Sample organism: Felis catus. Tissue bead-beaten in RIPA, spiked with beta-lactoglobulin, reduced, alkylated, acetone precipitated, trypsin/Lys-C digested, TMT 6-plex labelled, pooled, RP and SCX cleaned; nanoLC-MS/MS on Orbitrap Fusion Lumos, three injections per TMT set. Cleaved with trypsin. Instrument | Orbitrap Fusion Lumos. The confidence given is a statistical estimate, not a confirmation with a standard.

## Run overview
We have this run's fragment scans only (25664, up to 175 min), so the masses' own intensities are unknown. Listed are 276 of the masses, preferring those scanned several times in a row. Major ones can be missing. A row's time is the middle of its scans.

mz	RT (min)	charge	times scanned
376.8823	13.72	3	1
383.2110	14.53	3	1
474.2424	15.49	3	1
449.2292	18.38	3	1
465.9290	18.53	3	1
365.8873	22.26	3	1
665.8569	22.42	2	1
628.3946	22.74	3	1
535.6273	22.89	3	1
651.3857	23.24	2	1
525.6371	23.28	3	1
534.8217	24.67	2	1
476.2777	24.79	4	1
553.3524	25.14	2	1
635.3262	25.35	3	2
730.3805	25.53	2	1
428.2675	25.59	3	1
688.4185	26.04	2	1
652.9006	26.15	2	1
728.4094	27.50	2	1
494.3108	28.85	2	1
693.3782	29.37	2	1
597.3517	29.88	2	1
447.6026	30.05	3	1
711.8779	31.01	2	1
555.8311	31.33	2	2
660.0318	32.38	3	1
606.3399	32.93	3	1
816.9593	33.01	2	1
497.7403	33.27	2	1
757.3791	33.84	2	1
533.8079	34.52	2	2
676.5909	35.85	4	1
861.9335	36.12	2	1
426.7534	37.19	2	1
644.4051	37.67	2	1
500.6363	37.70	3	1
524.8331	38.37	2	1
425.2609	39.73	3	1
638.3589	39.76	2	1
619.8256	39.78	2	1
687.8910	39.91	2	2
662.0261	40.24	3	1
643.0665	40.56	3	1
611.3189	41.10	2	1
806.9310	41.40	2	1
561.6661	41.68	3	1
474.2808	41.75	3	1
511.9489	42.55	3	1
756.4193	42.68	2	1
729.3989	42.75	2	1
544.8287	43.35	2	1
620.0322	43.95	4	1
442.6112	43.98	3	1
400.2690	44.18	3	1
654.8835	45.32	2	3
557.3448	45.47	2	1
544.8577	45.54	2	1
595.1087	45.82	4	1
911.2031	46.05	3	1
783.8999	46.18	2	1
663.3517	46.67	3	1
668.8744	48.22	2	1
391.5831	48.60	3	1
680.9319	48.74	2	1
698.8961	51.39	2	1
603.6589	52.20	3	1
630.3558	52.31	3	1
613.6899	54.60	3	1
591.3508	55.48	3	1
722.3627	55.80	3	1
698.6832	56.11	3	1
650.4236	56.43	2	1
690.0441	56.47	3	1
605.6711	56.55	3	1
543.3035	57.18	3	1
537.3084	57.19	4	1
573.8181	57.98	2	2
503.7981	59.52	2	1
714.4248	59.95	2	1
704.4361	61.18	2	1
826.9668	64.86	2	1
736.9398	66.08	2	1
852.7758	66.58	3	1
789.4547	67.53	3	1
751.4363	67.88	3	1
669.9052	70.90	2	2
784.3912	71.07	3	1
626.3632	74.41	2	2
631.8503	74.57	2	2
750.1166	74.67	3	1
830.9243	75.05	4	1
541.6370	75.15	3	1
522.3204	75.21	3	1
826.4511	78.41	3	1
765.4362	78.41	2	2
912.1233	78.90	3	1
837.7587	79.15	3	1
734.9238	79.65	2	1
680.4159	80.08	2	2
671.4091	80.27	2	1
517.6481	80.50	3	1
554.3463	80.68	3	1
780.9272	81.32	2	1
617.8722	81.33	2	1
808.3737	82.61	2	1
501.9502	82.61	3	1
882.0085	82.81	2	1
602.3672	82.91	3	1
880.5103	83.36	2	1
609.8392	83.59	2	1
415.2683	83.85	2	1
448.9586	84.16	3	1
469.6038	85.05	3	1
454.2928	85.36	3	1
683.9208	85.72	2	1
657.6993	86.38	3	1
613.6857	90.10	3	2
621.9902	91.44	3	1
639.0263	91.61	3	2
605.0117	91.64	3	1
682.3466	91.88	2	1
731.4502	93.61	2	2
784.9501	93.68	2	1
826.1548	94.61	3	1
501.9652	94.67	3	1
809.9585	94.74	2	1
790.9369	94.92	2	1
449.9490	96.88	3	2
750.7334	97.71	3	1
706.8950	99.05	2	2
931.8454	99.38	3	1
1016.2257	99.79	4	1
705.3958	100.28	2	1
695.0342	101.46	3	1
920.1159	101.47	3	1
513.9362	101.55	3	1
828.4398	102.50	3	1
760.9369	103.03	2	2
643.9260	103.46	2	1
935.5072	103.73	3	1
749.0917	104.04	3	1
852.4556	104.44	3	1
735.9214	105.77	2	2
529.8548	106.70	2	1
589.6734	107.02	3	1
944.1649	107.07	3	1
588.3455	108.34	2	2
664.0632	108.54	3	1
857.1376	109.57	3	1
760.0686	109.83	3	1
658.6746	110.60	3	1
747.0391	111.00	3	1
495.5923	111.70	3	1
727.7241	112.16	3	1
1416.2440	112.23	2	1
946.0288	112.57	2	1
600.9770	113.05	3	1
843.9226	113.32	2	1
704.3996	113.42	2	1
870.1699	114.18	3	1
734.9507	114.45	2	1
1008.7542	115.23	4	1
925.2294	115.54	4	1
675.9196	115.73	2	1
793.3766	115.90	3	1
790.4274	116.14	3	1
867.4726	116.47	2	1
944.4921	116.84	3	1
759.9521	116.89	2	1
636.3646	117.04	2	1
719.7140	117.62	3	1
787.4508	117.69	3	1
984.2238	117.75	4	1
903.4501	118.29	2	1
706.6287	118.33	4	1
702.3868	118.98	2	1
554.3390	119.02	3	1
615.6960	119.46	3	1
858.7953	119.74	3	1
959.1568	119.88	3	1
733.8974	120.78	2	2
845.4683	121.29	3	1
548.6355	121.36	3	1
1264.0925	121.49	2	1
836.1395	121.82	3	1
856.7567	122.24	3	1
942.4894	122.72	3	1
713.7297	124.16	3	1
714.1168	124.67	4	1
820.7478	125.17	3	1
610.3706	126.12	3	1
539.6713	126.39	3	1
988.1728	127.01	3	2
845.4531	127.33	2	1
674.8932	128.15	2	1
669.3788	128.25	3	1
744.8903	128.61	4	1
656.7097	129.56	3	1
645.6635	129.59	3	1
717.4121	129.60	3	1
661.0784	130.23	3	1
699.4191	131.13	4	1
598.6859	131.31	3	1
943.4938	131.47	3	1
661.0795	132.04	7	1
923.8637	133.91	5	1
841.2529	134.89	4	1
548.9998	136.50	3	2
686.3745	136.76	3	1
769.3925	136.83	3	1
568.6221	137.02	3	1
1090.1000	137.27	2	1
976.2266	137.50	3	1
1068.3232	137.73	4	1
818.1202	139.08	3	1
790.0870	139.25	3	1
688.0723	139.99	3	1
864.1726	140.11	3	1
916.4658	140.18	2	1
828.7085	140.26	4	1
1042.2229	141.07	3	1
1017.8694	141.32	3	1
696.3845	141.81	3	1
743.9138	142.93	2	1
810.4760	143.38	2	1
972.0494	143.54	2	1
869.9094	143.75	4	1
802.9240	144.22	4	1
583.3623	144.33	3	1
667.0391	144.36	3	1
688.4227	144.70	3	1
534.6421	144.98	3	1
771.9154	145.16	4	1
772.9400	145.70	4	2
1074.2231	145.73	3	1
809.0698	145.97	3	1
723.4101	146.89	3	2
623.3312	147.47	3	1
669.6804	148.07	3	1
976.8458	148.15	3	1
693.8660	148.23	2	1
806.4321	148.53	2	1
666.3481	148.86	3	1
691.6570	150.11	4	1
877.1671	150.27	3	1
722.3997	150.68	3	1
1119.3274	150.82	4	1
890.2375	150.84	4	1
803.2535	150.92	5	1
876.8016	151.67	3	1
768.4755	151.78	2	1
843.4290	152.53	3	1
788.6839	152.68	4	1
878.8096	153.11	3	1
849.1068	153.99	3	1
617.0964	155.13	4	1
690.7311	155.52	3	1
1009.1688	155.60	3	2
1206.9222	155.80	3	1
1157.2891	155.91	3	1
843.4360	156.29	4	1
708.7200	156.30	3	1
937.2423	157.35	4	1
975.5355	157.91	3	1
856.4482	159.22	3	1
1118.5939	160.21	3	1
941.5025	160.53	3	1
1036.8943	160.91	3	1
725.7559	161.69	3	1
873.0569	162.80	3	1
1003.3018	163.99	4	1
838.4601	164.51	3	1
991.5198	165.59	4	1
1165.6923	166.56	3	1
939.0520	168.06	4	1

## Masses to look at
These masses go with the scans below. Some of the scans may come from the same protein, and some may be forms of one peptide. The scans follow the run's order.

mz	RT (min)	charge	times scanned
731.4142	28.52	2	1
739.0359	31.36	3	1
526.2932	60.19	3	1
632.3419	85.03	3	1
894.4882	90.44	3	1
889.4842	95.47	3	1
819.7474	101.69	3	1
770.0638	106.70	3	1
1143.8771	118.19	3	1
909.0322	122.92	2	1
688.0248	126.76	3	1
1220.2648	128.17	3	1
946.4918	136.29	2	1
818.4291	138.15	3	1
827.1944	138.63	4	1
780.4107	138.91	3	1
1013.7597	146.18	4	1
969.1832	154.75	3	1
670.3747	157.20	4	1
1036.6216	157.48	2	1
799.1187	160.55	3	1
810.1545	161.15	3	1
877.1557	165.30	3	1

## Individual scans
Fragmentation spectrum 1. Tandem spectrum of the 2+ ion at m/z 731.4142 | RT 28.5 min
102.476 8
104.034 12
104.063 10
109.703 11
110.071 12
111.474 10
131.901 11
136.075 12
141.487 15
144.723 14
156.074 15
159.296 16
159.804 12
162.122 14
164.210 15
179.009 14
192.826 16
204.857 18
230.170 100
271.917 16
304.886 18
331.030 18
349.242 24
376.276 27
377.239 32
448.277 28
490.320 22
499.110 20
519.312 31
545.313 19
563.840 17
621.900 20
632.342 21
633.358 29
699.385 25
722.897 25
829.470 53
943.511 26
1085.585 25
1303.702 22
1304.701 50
Marked peaks: intact tag at 230.170, y5 at 829.470, b1 at 377.239, b3 at 519.312, b4 at 633.358, b2 at 448.277, y1 at 376.276, y6 at 943.511, y8 at 1085.585, prec-NH3++ at 722.897, a1 at 349.242, y2 at 490.320
First choice: [TMT6plex]-FAANPNQNK[TMT6plex] - firm, 99%
From: ELAV-like protein (ELAVL1, A0ABI8AG74)

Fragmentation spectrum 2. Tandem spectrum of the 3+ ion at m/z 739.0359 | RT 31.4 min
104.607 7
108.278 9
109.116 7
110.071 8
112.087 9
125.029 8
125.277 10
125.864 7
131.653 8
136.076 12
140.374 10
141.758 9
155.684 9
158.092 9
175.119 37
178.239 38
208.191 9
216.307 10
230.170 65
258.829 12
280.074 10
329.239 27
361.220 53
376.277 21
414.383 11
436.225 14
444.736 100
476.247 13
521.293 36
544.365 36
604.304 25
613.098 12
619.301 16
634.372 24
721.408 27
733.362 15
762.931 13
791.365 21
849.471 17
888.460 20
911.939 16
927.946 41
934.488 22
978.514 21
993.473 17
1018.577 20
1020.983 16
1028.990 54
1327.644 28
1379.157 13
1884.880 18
Marked peaks: y7++ at 444.736, intact tag at 230.170, y3 at 361.220, b13++ at 927.946, y1 at 175.119, b2 at 521.293, b9 at 1327.644, b4 at 721.408, y5 at 604.304, b3 at 634.372, y13++ at 791.365, b6 at 978.514, y7 at 888.460, b5 at 849.471, y10++ at 619.301, y15++ at 911.939, prec-NH3+++ at 733.362, y7-NH3++ at 436.225, y4 at 476.247, imm. Y at 136.076, y1-NH3 at 158.092, imm. R-NH3 at 112.087
First choice: [TMT6plex]-YQISQEAYDQRQDSVR - firm, 99%
From: Tubulin folding cofactor B (TBCB, A0ABI7ZX21)

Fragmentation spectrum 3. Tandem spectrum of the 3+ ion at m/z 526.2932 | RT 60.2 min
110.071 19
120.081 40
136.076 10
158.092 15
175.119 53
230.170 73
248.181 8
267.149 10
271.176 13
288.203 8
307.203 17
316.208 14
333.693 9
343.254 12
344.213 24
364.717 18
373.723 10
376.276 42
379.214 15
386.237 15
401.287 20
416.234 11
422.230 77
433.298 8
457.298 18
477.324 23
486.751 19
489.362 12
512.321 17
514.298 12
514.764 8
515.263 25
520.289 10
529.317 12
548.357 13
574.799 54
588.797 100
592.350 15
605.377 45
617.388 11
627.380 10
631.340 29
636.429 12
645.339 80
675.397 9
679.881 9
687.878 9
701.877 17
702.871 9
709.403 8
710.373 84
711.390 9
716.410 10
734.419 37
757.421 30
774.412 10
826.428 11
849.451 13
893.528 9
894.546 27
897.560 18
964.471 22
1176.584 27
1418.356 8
Marked peaks: b8++ at 588.797, b9++ at 645.339, b5++ at 422.230, intact tag at 230.170, y1 at 175.119, y5 at 605.377, imm. F at 120.081, y6 at 734.419, b8 at 1176.584, b7++ at 515.263, b1 at 344.213, y8 at 964.471, y3 at 401.287, b6++ at 486.751, b4++ at 364.717, b2 at 457.298, b10++ at 701.877, b3++ at 307.203, y1-NH3 at 158.092, y7 at 849.451, y2-NH3 at 271.176, y4 at 548.357, b5-NH3 at 826.428, y6-H2O at 716.410, prec-H2O+++ at 520.289, y2 at 288.203
First choice: [TMT6plex]-NIRDDEGFIIR - firm, 99%
From: Unconventional myosin-VI (MYO6, A0ABI7XDY8)

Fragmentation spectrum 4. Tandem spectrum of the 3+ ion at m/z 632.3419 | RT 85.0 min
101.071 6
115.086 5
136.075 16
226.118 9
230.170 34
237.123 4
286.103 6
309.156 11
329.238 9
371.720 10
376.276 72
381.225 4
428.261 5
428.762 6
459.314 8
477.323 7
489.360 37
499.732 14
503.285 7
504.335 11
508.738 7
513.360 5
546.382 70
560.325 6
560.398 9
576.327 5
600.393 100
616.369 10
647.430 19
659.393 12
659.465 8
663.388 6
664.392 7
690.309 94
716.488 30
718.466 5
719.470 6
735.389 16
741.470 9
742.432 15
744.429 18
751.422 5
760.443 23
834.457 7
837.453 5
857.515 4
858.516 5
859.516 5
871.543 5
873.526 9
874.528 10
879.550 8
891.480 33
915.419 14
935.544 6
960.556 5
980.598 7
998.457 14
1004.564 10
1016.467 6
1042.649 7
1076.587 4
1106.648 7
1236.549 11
Marked peaks: b4 at 690.309, y1 at 376.276, y3 at 546.382, y2 at 489.360, intact tag at 230.170, y5 at 716.488, imm. Y at 136.075, b6 at 915.419, b7-H2O at 998.457, b9 at 1236.549, int PQ at 226.118, y6 at 879.550, y4 at 659.465, y7 at 980.598, imm. Q at 101.071, b7 at 1016.467
First choice: [TMT6plex]-ANC[Carbamidomethyl]DPQTYGIGLK[TMT6plex] - firm, 99%
From: Electron transfer flavoprotein-ubiquinone oxidoreductase (ETFDH, U5Q9M7)
Probably co-isolated: [TMT6plex]-C[Carbamidomethyl]LLQIQASSGETK[TMT6plex] (3+, m/z 631.69): y2 at 477.323, b2 at 503.285, b3 at 616.369, y4 at 663.388, b4 at 744.429, y6 at 837.453, b5 at 857.515

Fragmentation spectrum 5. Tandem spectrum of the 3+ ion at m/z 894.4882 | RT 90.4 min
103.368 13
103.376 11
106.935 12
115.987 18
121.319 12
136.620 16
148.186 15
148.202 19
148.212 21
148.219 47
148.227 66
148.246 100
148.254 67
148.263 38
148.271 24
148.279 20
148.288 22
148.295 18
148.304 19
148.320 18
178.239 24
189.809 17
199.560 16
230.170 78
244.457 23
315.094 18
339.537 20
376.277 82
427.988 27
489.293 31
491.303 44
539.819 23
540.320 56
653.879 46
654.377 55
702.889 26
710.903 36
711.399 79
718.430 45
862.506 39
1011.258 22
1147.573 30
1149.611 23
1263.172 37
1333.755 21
Marked peaks: none
First choice: unassigned

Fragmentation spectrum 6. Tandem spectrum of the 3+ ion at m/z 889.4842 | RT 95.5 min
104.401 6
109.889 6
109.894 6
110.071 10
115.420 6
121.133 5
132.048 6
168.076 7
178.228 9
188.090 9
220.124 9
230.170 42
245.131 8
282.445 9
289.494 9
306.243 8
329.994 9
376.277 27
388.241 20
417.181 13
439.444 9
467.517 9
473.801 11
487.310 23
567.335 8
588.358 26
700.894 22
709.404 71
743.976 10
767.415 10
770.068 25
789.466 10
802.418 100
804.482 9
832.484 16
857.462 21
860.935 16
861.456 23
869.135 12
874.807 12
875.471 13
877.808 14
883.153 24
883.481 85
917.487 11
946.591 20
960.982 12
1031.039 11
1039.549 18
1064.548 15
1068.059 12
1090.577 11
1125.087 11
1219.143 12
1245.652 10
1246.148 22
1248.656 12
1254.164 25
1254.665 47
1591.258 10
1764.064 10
Marked peaks: prec-NH3+++ at 883.481, y10++ at 709.404, intact tag at 230.170, y1 at 376.277, b4 at 588.358, prec-H2O+++ at 883.153, b3 at 487.310, y10-NH3++ at 700.894, b2 at 388.241, y6 at 946.591, y16++ at 1039.549, b6 at 832.484, int PGFD at 417.181, b10 at 1248.656, y16-NH3++ at 1031.039, y14++ at 917.487, y6++ at 473.801, a6 at 804.482
First choice: [TMT6plex]-GTVTPFPGFDERADAETLRK[TMT6plex] selected as M+1 - good, 90%
From: Annexin (ANXA5, A0ABI7XV86)

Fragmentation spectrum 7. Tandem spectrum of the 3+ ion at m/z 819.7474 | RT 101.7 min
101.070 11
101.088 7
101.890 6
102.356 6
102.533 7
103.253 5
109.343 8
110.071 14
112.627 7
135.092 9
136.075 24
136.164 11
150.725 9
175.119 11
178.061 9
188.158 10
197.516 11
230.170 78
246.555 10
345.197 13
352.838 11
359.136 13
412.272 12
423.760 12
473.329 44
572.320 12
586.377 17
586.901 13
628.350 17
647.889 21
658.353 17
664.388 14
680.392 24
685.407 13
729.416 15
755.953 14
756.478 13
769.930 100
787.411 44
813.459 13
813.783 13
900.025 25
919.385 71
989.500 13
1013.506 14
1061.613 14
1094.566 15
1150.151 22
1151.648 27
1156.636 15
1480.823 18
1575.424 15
Marked peaks: y12++ at 769.930, intact tag at 230.170, b6 at 919.385, y9++ at 628.350, y8 at 1156.636, y16++ at 1013.506, y1 at 175.119
First choice: [TMT6plex]-SDENEDPSVVGEFK[TMT6plex]GSFR - good, 90%
From: C2 domain-containing protein (MYOF, A0ABI7XJ63)

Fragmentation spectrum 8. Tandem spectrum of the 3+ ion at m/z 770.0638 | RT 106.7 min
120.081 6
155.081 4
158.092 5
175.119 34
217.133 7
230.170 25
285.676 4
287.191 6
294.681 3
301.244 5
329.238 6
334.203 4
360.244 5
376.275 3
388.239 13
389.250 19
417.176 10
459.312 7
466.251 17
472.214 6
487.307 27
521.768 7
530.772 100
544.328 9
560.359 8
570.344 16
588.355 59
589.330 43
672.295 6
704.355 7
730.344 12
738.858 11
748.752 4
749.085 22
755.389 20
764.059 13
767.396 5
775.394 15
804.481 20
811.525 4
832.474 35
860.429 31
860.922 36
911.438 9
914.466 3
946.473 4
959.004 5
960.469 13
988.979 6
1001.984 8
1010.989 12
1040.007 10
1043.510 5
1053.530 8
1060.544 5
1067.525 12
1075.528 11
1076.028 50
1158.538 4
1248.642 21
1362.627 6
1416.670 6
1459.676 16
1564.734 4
Marked peaks: y9++ at 530.772, b4 at 588.355, y5 at 589.330, y15++ at 860.922, b6 at 832.474, y1 at 175.119, b14++ at 860.429, b3 at 487.307, intact tag at 230.170, b10 at 1248.642, a6 at 804.481, y3 at 389.250, y8++ at 466.251, b4-H2O at 570.344, y13-NH3 at 1459.676, y7 at 775.394, prec-H2O+++ at 764.059, b16++ at 960.469, b2 at 388.239, b17++ at 1010.989, b18++ at 1067.525, y13-NH3++ at 730.344, y13++ at 738.858, int PGFD at 417.176, y16++ at 911.438, b17-H2O++ at 1001.984, a4 at 560.359, y6 at 704.355, a3 at 459.312, y9-H2O++ at 521.768, y12-NH3 at 1362.627, b1 at 287.191, int DERA at 472.214, imm. F at 120.081, a2 at 360.244, y9-NH3 at 1043.510, b12++ at 767.396, y9 at 1060.544, y1-NH3 at 158.092, int PG at 155.081, y10-NH3 at 1158.538, y8-NH3 at 914.466
First choice: [TMT6plex]-GTVTPFPGFDERADAETLR - firm, 99%
From: Annexin (ANXA5, A0ABI7XV86)

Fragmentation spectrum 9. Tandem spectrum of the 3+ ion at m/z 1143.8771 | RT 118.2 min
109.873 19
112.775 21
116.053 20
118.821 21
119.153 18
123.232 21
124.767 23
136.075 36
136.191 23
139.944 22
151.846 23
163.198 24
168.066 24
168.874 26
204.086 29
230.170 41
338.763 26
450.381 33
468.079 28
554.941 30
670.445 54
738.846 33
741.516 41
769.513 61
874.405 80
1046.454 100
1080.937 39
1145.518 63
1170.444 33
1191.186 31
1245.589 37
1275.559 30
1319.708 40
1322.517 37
Marked peaks: y9 at 1046.454, y7 at 874.405, y10 at 1145.518, b5 at 769.513, b4 at 670.445, a5 at 741.516, intact tag at 230.170, b9 at 1319.708, imm. Y at 136.075
First choice: AIK[TMT6plex]QVYEEEYGSSLEDDVVGDTSGYYQR - tentative, 60%; else other - tentative, 40%
From: Annexin (ANXA5, A0ABI7XV86), if the peptide is right

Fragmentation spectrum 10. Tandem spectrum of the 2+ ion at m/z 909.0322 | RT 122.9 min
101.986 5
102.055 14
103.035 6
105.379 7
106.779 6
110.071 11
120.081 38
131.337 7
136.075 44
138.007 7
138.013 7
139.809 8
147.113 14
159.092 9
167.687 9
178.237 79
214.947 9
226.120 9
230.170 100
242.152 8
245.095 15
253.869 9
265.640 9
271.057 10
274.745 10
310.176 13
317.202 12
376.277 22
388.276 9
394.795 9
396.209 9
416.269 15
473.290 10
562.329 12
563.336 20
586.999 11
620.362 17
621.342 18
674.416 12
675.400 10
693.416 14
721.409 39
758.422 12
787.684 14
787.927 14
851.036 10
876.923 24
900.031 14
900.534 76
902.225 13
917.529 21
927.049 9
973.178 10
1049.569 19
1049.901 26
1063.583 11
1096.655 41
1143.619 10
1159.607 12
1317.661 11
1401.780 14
Marked peaks: intact tag at 230.170, y6 at 900.534, y8 at 1096.655, b5 at 721.409, imm. F at 120.081, y1 at 376.277, b7 at 917.529, b3 at 563.336, b4 at 620.362, b2 at 416.269, prec-H2O++ at 900.031, a5 at 693.416, imm. E at 102.055, y11 at 1401.780, b1 at 317.202, y2-NH3 at 473.290, b9 at 1143.619, a2 at 388.276
First choice: [TMT6plex]-SVFGTPVPELANK[TMT6plex] - firm, 99%
From: RAN binding protein 2 (RANBP2, A0ABI7W1R7)

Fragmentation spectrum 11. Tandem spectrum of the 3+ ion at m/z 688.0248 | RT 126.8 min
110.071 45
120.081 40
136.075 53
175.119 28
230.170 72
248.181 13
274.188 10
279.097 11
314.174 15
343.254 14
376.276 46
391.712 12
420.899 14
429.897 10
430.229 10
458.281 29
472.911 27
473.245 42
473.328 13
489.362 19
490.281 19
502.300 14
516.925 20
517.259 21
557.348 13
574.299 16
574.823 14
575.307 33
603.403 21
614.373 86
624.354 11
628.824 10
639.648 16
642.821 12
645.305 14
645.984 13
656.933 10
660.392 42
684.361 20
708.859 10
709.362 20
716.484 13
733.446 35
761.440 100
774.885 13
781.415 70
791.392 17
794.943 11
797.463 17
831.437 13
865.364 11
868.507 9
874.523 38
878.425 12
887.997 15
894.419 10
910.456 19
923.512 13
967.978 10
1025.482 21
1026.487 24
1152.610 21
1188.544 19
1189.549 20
Marked peaks: b5 at 761.440, b4 at 614.373, intact tag at 230.170, y7 at 781.415, imm. Y at 136.075, imm. H at 110.071, imm. F at 120.081, b6 at 874.523, a5 at 733.446, b2 at 458.281, y1 at 175.119, y9 M+1 at 1026.487, y9 at 1025.482, b8 at 1152.610, y6 at 684.361, y10 M+1 at 1189.549, y4 at 490.281, y10 at 1188.544, y8 at 910.456, y5++ at 314.174, b1 at 343.254, b3 at 557.348, int YD at 279.097
First choice: [TMT6plex]-IDVGFIYDEPGHAIMR - firm, 99%
From: C2 domain-containing protein (MYOF, A0ABI7XJ63)

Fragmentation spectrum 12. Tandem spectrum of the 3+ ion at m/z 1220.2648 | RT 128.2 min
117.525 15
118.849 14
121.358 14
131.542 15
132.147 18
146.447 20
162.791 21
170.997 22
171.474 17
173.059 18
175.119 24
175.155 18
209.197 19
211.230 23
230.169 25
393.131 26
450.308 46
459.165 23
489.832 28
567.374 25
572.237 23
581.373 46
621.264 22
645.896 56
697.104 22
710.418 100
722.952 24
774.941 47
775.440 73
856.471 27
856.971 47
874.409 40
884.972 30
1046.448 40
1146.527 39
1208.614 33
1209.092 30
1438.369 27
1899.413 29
Marked peaks: b8++ at 710.418, b9++ M+1 at 775.440, b7++ at 645.896, b10++ M+1 at 856.971, b9++ at 774.941, b6++ at 581.373, b4++ at 450.308, y7 at 874.409, y9 at 1046.448, b11++ at 884.972, b10++ at 856.471, intact tag at 230.169, y1 at 175.119
First choice: [TMT6plex]-AIK[TMT6plex]QVYEEEYGSSLEDDVVGDTSGYYQR - good, 90%
From: Annexin (ANXA5, A0ABI7XV86)

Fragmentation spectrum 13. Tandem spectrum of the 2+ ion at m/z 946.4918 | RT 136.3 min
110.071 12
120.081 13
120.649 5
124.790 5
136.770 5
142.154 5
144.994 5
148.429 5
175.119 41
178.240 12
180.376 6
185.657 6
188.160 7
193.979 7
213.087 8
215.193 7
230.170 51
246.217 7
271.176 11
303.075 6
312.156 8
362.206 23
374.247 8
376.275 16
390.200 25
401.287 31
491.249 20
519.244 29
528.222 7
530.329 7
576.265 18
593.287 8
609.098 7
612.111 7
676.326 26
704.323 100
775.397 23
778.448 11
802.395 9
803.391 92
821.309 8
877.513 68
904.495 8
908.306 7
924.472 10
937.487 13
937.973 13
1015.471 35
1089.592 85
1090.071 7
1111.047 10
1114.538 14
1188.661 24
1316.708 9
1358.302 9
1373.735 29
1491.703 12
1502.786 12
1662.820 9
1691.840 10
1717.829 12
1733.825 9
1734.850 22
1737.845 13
Marked peaks: b4 at 704.323, b5 at 803.391, y9 at 1089.592, y7 at 877.513, intact tag at 230.170, y1 at 175.119, b7 at 1015.471, y3 at 401.287, b2 at 519.244, y12 at 1373.735, a4 at 676.326, b1 at 390.200, y10 at 1188.661, a5 at 775.397, a1 at 362.206, a2 at 491.249, b3 at 576.265, b8 at 1114.538, imm. F at 120.081, prec-NH3++ at 937.973, prec-H2O++ at 937.487, y13 at 1502.786, b11 at 1491.703, y6 at 778.448, y2-NH3 at 271.176, y11 at 1316.708, int VPD at 312.156, int PD at 213.087, y4 at 530.329
First choice: [TMT6plex]-C[Carbamidomethyl]EGQVPDVTFELLR - firm, 99%
From: Ig-like domain-containing protein (A1BG, A0ABI8APP3)

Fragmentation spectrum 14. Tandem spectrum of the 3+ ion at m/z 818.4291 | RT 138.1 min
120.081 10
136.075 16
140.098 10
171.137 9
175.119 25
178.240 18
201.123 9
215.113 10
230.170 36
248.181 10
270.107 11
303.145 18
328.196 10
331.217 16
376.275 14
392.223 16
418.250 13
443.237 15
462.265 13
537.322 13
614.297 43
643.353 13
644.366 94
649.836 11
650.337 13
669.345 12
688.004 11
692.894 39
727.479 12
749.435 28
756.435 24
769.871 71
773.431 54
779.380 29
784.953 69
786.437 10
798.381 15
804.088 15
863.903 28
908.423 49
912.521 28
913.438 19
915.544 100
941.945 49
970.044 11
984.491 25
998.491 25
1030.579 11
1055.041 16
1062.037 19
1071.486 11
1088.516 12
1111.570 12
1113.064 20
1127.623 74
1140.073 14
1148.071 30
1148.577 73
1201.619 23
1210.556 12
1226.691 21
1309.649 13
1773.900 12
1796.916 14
Marked peaks: y9 at 915.544, y11 at 1127.623, b11++ at 769.871, y14++ at 773.431, b6 at 908.423, b15++ at 941.945, b8++ at 614.297, intact tag at 230.170, b5 at 779.380, b13++ at 863.903, y1 at 175.119, b16++ at 998.491, y12 at 1226.691, y19++ at 1062.037, b14++ at 913.438, b1 at 331.217, imm. Y at 136.075, b12++ at 798.381, b19++ at 1140.073, b2 at 418.250, b4 at 650.337, b18++ at 1111.570, b8-NH3 at 1210.556, y7 at 727.479, int PDG at 270.107, y10 at 1030.579, b7 at 1071.486, y2-NH3 at 215.113, y3-NH3 at 328.196
First choice: [TMT6plex]-TSMTEEYRVPDGMVGLIIGR - firm, 99%
From: K Homology domain-containing protein (KHSRP, A0ABI8ASL3)

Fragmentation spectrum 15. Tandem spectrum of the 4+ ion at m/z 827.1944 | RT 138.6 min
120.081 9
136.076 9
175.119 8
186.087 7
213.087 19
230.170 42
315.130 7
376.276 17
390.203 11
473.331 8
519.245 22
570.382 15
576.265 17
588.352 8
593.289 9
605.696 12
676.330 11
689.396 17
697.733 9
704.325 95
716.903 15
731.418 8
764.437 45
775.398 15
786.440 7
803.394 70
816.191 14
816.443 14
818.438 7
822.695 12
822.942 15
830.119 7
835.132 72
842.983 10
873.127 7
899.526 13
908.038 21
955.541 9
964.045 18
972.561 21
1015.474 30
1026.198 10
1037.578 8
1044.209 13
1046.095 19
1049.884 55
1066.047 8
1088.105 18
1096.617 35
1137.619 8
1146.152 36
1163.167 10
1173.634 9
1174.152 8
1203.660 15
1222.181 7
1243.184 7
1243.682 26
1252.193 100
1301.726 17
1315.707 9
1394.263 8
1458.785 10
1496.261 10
Against scan 13, this peptide measures about 1413.78 Da heavier. Recurring here: that scan's b1, b2, b3, b4, b5, b7 and y1.
Marked peaks: y20++ at 1252.193, b4 at 704.325, y20+++ at 835.132, b5 at 803.394, y18+++ at 764.437, intact tag at 230.170, y18++ at 1146.152, y17++ at 1096.617, b7 at 1015.474, y20-NH3++ at 1243.682, b2 at 519.245, y15++ at 972.561, y14++ at 908.038, y16++ at 1046.095, int PD at 213.087, y17-NH3++ at 1088.105, y15-NH3++ at 964.045, y6 at 689.396, b3 at 576.265, y21++ at 1301.726, a5 at 775.398, y11++ at 716.903, prec-NH3++++ at 822.942, y19++ at 1203.660, y14-NH3++ at 899.526, prec-H2O++++ at 822.695, y14+++ at 605.696, b1 at 390.203, a4 at 676.330, y13-NH3++ at 842.983, y24++ at 1458.785, y16+++ at 697.733, imm. F at 120.081, y1 at 175.119, y17+++ at 731.418, y8++ at 588.352, y16-NH3++ at 1037.578, b17++ at 1066.047, y23++ at 1394.263, b19+++ at 873.127, int GQ at 186.087, y7 at 818.438, b18+++ at 830.119, int EGQ at 315.130, y12-NH3++ at 786.440, y20-H2O++ at 1243.184
First choice: [TMT6plex]-C[Carbamidomethyl]EGQVPDVTFELLRAGEK[TMT6plex]EALTQTR - firm, 99%
From: Ig-like domain-containing protein (A1BG, A0ABI8APP3)

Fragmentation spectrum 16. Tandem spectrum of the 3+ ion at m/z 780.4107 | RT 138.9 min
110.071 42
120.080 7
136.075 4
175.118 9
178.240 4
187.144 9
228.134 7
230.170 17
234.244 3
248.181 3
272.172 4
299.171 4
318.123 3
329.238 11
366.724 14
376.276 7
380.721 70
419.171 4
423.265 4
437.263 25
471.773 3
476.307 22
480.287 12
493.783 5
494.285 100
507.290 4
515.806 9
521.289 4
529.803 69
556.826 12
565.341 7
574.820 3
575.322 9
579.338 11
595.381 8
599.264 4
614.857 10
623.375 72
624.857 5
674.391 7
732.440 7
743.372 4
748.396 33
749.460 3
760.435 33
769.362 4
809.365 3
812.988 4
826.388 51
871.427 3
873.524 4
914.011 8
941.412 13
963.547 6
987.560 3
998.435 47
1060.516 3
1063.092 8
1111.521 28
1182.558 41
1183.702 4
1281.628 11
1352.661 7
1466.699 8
Marked peaks: b6++ at 494.285, b3 at 623.375, b4++ at 380.721, b7++ at 529.803, y7 at 826.388, y9 at 998.435, imm. H at 110.071, y11 at 1182.558, b4 at 760.435, y10 at 1111.521, b5++ at 437.263, b2 at 476.307, intact tag at 230.170, y8 at 941.412, y12 at 1281.628, b8++ at 579.338, b1 at 329.238, b9++ at 614.857, y1 at 175.118, y14 at 1466.699, a3 at 595.381, a4 at 732.440, imm. F at 120.080, y13 at 1352.661, int LN at 228.134, y6 at 769.362, y3-NH3 at 419.171, y4 at 599.264, b7-NH3++ at 521.289, imm. Y at 136.075, int LNA at 299.171, b5 at 873.524, y2-NH3 at 318.123, y7-NH3 at 809.365, b6 at 987.560
First choice: [TMT6plex]-VFFHLNAVALGDGGLYTC[Carbamidomethyl]R - firm, 99%
From: Ig-like domain-containing protein (A1BG, A0ABI8APP3)

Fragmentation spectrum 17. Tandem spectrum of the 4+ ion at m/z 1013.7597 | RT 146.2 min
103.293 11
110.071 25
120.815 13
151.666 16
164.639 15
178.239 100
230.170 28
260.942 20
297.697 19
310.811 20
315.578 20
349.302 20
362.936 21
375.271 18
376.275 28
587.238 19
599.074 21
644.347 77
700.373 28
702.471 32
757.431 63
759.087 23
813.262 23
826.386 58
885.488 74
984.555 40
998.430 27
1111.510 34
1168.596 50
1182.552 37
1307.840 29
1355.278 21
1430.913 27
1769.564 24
Against scan 16, the neutral mass is about 1712.80 Da heavier. Shared peaks include scan 16's y7, y9, y10 and y11.
Marked peaks: b4 at 644.347, b6 at 885.488, b5 at 757.431, y7 at 826.386, b19++ at 1168.596, b7 at 984.555, y11 at 1182.552, y10 at 1111.510, intact tag at 230.170, y9 at 998.430, imm. H at 110.071
First choice: [TMT6plex]-GEEVLQVPMSSTSPDRVFFHLNAVALGDGGLYTC[Carbamidomethyl]R - good, 90%
From: Ig-like domain-containing protein (A1BG, A0ABI8APP3)

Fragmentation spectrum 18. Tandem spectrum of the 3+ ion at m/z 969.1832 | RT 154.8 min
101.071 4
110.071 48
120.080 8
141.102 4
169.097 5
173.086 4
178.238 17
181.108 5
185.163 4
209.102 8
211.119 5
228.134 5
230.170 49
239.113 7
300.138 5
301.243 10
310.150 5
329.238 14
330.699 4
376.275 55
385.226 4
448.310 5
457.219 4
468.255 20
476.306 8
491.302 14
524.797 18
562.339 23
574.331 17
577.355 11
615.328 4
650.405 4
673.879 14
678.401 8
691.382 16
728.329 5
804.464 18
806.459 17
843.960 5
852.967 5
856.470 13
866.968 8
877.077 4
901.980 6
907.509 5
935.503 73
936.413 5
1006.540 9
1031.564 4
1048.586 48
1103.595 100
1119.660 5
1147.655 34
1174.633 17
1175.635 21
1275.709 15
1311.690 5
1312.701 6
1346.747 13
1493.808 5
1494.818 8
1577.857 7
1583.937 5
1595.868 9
Marked peaks: y8 at 1103.595, b6 at 935.503, y1 at 376.275, intact tag at 230.170, b7 at 1048.586, imm. H at 110.071, b8 at 1147.655, y3 at 562.339, y9 M+1 at 1175.635, y6++ at 468.255, y5 at 804.464, y9 at 1174.633, b5 at 806.459, y4 at 691.382, b9 at 1275.709, b1 at 329.238, y2 at 491.302, b10 at 1346.747, b3 at 577.355, a1 at 301.243, y7 at 1006.540, int HA at 209.102, b2 at 476.306, b4 at 678.401, b11 M+1 at 1494.818, imm. F at 120.080, int TH at 239.113, y10 M+1 at 1312.701, b14++ at 901.980, y10 at 1311.690, int AP at 169.097, a6 at 907.509, int PAM at 300.138, int VQ at 228.134, b11 at 1493.808, int THA at 310.150, a2 at 448.310, int TH-CO at 211.119, a8 at 1119.660, int HA-CO at 181.108, imm. Q at 101.071, int AFTH at 457.219, a4 at 650.405, b7-NH3 at 1031.564, int AP-CO at 141.102
First choice: [TMT6plex]-VFTTQELVQAFTHAPAMLEADK[TMT6plex] - good, 90%
From: Activator of Hsp90 ATPase AHSA1-like N-terminal domain-containing protein (AHSA1, A0ABI7ZSU1)

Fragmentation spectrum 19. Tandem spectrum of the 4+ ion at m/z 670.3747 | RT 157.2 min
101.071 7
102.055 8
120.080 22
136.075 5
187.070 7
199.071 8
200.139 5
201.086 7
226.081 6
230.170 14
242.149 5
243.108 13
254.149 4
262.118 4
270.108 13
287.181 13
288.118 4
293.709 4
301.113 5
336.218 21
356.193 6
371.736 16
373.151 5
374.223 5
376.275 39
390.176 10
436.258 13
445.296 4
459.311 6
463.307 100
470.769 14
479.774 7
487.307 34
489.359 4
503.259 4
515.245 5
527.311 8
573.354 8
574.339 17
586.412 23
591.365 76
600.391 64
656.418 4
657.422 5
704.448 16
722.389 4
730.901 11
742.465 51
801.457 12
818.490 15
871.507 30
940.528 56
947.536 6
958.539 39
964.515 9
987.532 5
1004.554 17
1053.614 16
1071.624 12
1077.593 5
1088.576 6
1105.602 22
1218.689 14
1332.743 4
Marked peaks: y2 at 463.307, y3 at 591.365, b4 at 600.391, b8-H2O at 940.528, b6 at 742.465, b8 at 958.539, y1 at 376.275, b3 at 487.307, b7 at 871.507, imm. F at 120.080, y8 at 1105.602, y7 at 1004.554, y3-NH3 at 574.339, y4 at 704.448, b9-H2O at 1053.614, y5 at 818.490, b10 at 1218.689, intact tag at 230.170, int NQ at 243.108, y3-H2O++ at 287.181, int AES-H2O at 270.108, b9 at 1071.624, y11++ at 730.901, int FNQ at 390.176, imm. E at 102.055, y3-H2O at 573.354, int AE at 201.086, int GE at 187.070, imm. Q at 101.071, a3 at 459.311, int NQL at 356.193, y8-NH3 at 1088.576, y6 at 947.536, b2 at 374.223, y7-NH3 at 987.532, int GEN at 301.113, int QL at 242.149, y11-NH3++ at 722.389, int IFNQ at 503.259, int FN at 262.118, int AES at 288.118, y2-H2O at 445.296, b11 at 1332.743
First choice: [TMT6plex]-SGILAAESIFNQLTGENLQSK[TMT6plex] - firm, 99%
From: Electron transfer flavoprotein-ubiquinone oxidoreductase (ETFDH, U5Q9M7)

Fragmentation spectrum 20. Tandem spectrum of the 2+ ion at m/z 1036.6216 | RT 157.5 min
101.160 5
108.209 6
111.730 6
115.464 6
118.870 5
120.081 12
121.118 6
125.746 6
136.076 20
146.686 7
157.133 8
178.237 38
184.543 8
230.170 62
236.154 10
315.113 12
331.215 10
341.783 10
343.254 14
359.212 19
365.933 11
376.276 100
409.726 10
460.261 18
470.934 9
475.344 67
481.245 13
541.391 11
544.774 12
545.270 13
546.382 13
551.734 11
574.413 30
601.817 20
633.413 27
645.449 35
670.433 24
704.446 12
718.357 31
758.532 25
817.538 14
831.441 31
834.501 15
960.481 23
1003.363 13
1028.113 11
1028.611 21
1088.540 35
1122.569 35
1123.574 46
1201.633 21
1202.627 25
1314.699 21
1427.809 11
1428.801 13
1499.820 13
Marked peaks: y1 at 376.276, y2 at 475.344, intact tag at 230.170, b8 at 1088.540, y4 at 645.449, b5 at 718.357, b6 at 831.441, y3 at 574.413, y5 at 758.532, b9 M+1 at 1202.627, b7 at 960.481, prec-NH3++ M+1 at 1028.611, b10 at 1314.699, b9 at 1201.633, b1 at 359.212, b2 at 460.261, prec-NH3++ at 1028.113, a1 at 331.215
First choice: [TMT6plex]-ETSGNLEQLLLAVVK[TMT6plex] - firm, 99%
From: Annexin (ANXA5, A0ABI7XV86)

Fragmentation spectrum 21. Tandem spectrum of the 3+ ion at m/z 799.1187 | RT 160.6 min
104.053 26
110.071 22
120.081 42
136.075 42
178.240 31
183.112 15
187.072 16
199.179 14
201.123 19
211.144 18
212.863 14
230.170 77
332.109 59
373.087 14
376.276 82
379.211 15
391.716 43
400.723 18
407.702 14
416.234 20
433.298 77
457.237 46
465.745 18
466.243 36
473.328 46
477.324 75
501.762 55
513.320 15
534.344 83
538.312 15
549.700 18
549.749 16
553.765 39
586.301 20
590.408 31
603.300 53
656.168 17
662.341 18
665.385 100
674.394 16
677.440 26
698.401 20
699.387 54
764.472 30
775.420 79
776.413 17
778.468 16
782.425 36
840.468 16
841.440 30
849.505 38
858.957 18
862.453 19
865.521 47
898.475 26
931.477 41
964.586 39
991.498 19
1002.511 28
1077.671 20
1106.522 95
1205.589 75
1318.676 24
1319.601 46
Marked peaks: b8 at 1106.522, y1 at 376.276, b5 at 775.420, intact tag at 230.170, b9 at 1205.589, y2 at 477.324, int SED at 332.109, y6 at 865.521, y7 at 964.586, y3 at 590.408, y5 at 764.472, y4 at 677.440, imm. M at 104.053, b10 at 1318.676, y8 at 1077.671, b7 at 991.498, b6 at 862.453, b4 at 662.341
First choice: [TMT6plex]-EMATISEDVIIVTSSLTK[TMT6plex] - firm, 99%
From: Coatomer subunit gamma (COPG2, A0ABI7WRT2)

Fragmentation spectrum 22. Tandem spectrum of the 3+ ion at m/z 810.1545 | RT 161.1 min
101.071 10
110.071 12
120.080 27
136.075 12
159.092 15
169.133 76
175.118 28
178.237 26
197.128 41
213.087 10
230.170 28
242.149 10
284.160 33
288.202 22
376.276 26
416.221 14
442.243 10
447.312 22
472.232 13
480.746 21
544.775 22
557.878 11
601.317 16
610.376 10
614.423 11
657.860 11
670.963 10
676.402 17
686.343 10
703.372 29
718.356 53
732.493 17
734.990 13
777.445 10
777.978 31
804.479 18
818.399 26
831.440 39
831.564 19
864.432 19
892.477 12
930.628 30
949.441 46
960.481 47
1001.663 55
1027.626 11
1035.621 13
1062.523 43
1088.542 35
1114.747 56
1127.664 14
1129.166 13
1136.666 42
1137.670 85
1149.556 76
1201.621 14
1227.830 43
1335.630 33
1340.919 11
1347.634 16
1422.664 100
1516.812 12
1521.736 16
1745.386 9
Relative to scan 20, the neutral mass is about 356.21 Da heavier. Recurring here: scan 20's b5, b6, b7, b8 and b9. Shifted by that mass: that scan's y1 to 732.493 (y4 here), y2 to 831.564 (y5 here), y3 to 930.628 (y6 here), y4 to 1001.663 (y7 here), y5 to 1114.747 (y8 here).
Marked peaks: y8 at 1114.747, y7 at 1001.663, b5 at 718.356, b7 at 960.481, y9 at 1227.830, b6 at 831.440, b8 at 1088.542, y6 at 930.628, y1 at 175.118, intact tag at 230.170, y2 at 288.202, y5 at 831.564, prec-NH3+++ at 804.479, y4 at 732.493, b9 at 1201.621, b17++ at 1127.664, y17++ at 1035.621, y11++ at 734.990, y8++ at 557.878, y10 at 1340.919, y9++ at 614.423, b15++ at 1027.626, imm. Q at 101.071, b2-H2O at 442.243, y10++ at 670.963
First choice: [TMT6plex]-ETSGNLEQLLLAVVK[TMT6plex]SIR - firm, 99%
From: Annexin (ANXA5, A0ABI7XV86)

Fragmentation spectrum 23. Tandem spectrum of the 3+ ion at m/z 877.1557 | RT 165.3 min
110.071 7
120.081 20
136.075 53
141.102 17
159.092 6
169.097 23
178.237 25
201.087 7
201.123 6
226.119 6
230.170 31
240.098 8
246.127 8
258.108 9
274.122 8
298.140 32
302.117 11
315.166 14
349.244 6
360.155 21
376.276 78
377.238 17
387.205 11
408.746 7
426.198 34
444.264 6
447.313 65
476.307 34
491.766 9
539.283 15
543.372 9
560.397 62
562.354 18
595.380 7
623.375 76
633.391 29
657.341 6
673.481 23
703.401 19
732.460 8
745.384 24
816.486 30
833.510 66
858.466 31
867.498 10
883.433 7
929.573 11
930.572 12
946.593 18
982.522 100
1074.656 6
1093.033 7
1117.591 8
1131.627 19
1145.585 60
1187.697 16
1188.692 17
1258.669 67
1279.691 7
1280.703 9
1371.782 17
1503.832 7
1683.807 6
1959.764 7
Marked peaks: b6 at 982.522, y1 at 376.276, b3 at 623.375, b8 at 1258.669, y5 at 833.510, y2 at 447.313, y3 at 560.397, b7 at 1145.585, imm. Y at 136.075, int PAEQ at 426.198, b2 at 476.307, int PAE at 298.140, intact tag at 230.170, y5-NH3 at 816.486, int PA at 169.097, y4 at 673.481, int PFD at 360.155, imm. F at 120.081, y6 at 946.593, y10 at 1371.782, b1 at 377.238, int PA-CO at 141.102, int PAEQL at 539.283, y6-NH3 M+1 at 930.572, int LC[Carbamidomethyl]I at 387.205, y6-NH3 at 929.573, b5 at 867.498, y3-NH3 at 543.372, int EQ at 258.108, int LC[Carbamidomethyl]-CO at 246.127, int EQ-H2O at 240.098, int LC[Carbamidomethyl] at 274.122, a7 at 1117.591, y5-NH3++ at 408.746, a3 at 595.380, int AE at 201.087, y7 at 1074.656, a1 at 349.244
First choice: [TMT6plex]-FVFPFDYLPAEQLC[Carbamidomethyl]IIAK[TMT6plex] - firm, 99%
From: C2 domain-containing protein (MYOF, A0ABI7XJ63)

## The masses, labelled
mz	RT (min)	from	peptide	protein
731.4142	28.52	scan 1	[TMT6plex]-FAANPNQNK[TMT6plex]	ELAVL1
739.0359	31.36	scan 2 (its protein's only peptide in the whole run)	[TMT6plex]-YQISQEAYDQRQDSVR	TBCB (rests on one peptide)
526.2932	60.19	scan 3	[TMT6plex]-NIRDDEGFIIR	MYO6
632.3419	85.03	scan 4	[TMT6plex]-ANC[Carbamidomethyl]DPQTYGIGLK[TMT6plex]	ETFDH
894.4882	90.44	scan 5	no label	-
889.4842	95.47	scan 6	[TMT6plex]-GTVTPFPGFDERADAETLRK[TMT6plex] selected as M+1	ANXA5
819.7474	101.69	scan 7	[TMT6plex]-SDENEDPSVVGEFK[TMT6plex]GSFR	MYOF
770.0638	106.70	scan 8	[TMT6plex]-GTVTPFPGFDERADAETLR	ANXA5
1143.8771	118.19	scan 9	AIK[TMT6plex]QVYEEEYGSSLEDDVVGDTSGYYQR (uncertain)	ANXA5, if the peptide is right
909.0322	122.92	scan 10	[TMT6plex]-SVFGTPVPELANK[TMT6plex]	RANBP2
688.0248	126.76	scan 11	[TMT6plex]-IDVGFIYDEPGHAIMR	MYOF
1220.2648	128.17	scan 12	[TMT6plex]-AIK[TMT6plex]QVYEEEYGSSLEDDVVGDTSGYYQR	ANXA5
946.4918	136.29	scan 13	[TMT6plex]-C[Carbamidomethyl]EGQVPDVTFELLR	A1BG
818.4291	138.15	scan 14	[TMT6plex]-TSMTEEYRVPDGMVGLIIGR	KHSRP
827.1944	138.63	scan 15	[TMT6plex]-C[Carbamidomethyl]EGQVPDVTFELLRAGEK[TMT6plex]EALTQTR	A1BG
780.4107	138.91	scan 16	[TMT6plex]-VFFHLNAVALGDGGLYTC[Carbamidomethyl]R	A1BG
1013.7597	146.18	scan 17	[TMT6plex]-GEEVLQVPMSSTSPDRVFFHLNAVALGDGGLYTC[Carbamidomethyl]R	A1BG
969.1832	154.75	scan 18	[TMT6plex]-VFTTQELVQAFTHAPAMLEADK[TMT6plex]	AHSA1
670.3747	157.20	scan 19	[TMT6plex]-SGILAAESIFNQLTGENLQSK[TMT6plex]	ETFDH
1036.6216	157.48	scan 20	[TMT6plex]-ETSGNLEQLLLAVVK[TMT6plex]	ANXA5
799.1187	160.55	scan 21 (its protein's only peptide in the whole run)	[TMT6plex]-EMATISEDVIIVTSSLTK[TMT6plex]	COPG2 (rests on one peptide)
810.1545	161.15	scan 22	[TMT6plex]-ETSGNLEQLLLAVVK[TMT6plex]SIR	ANXA5
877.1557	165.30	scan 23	[TMT6plex]-FVFPFDYLPAEQLC[Carbamidomethyl]IIAK[TMT6plex]	MYOF

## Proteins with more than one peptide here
- Scans 4 and 19: 2 peptides of Electron transfer flavoprotein-ubiquinone oxidoreductase (ETFDH, U5Q9M7). These scans cover residues 264-276 and 406-426 of its 617 residues.
- Scans 6, 8, 12, 20 and 22: 5 peptides of Annexin (ANXA5, A0ABI7XV86). These scans cover residues 9-28, 126-153 and 230-247 of its 323 residues. Scan 9 may belong here too.
- Scans 7, 11 and 23: 3 peptides of C2 domain-containing protein (MYOF, A0ABI7XJ63). These scans cover residues 282-297, 1527-1544 and 1867-1884 of its 2080 residues.
- Scans 13, 15, 16 and 17: 4 peptides of Ig-like domain-containing protein (A1BG, A0ABI8APP3). These scans cover residues 250-284 and 431-455 of its 503 residues.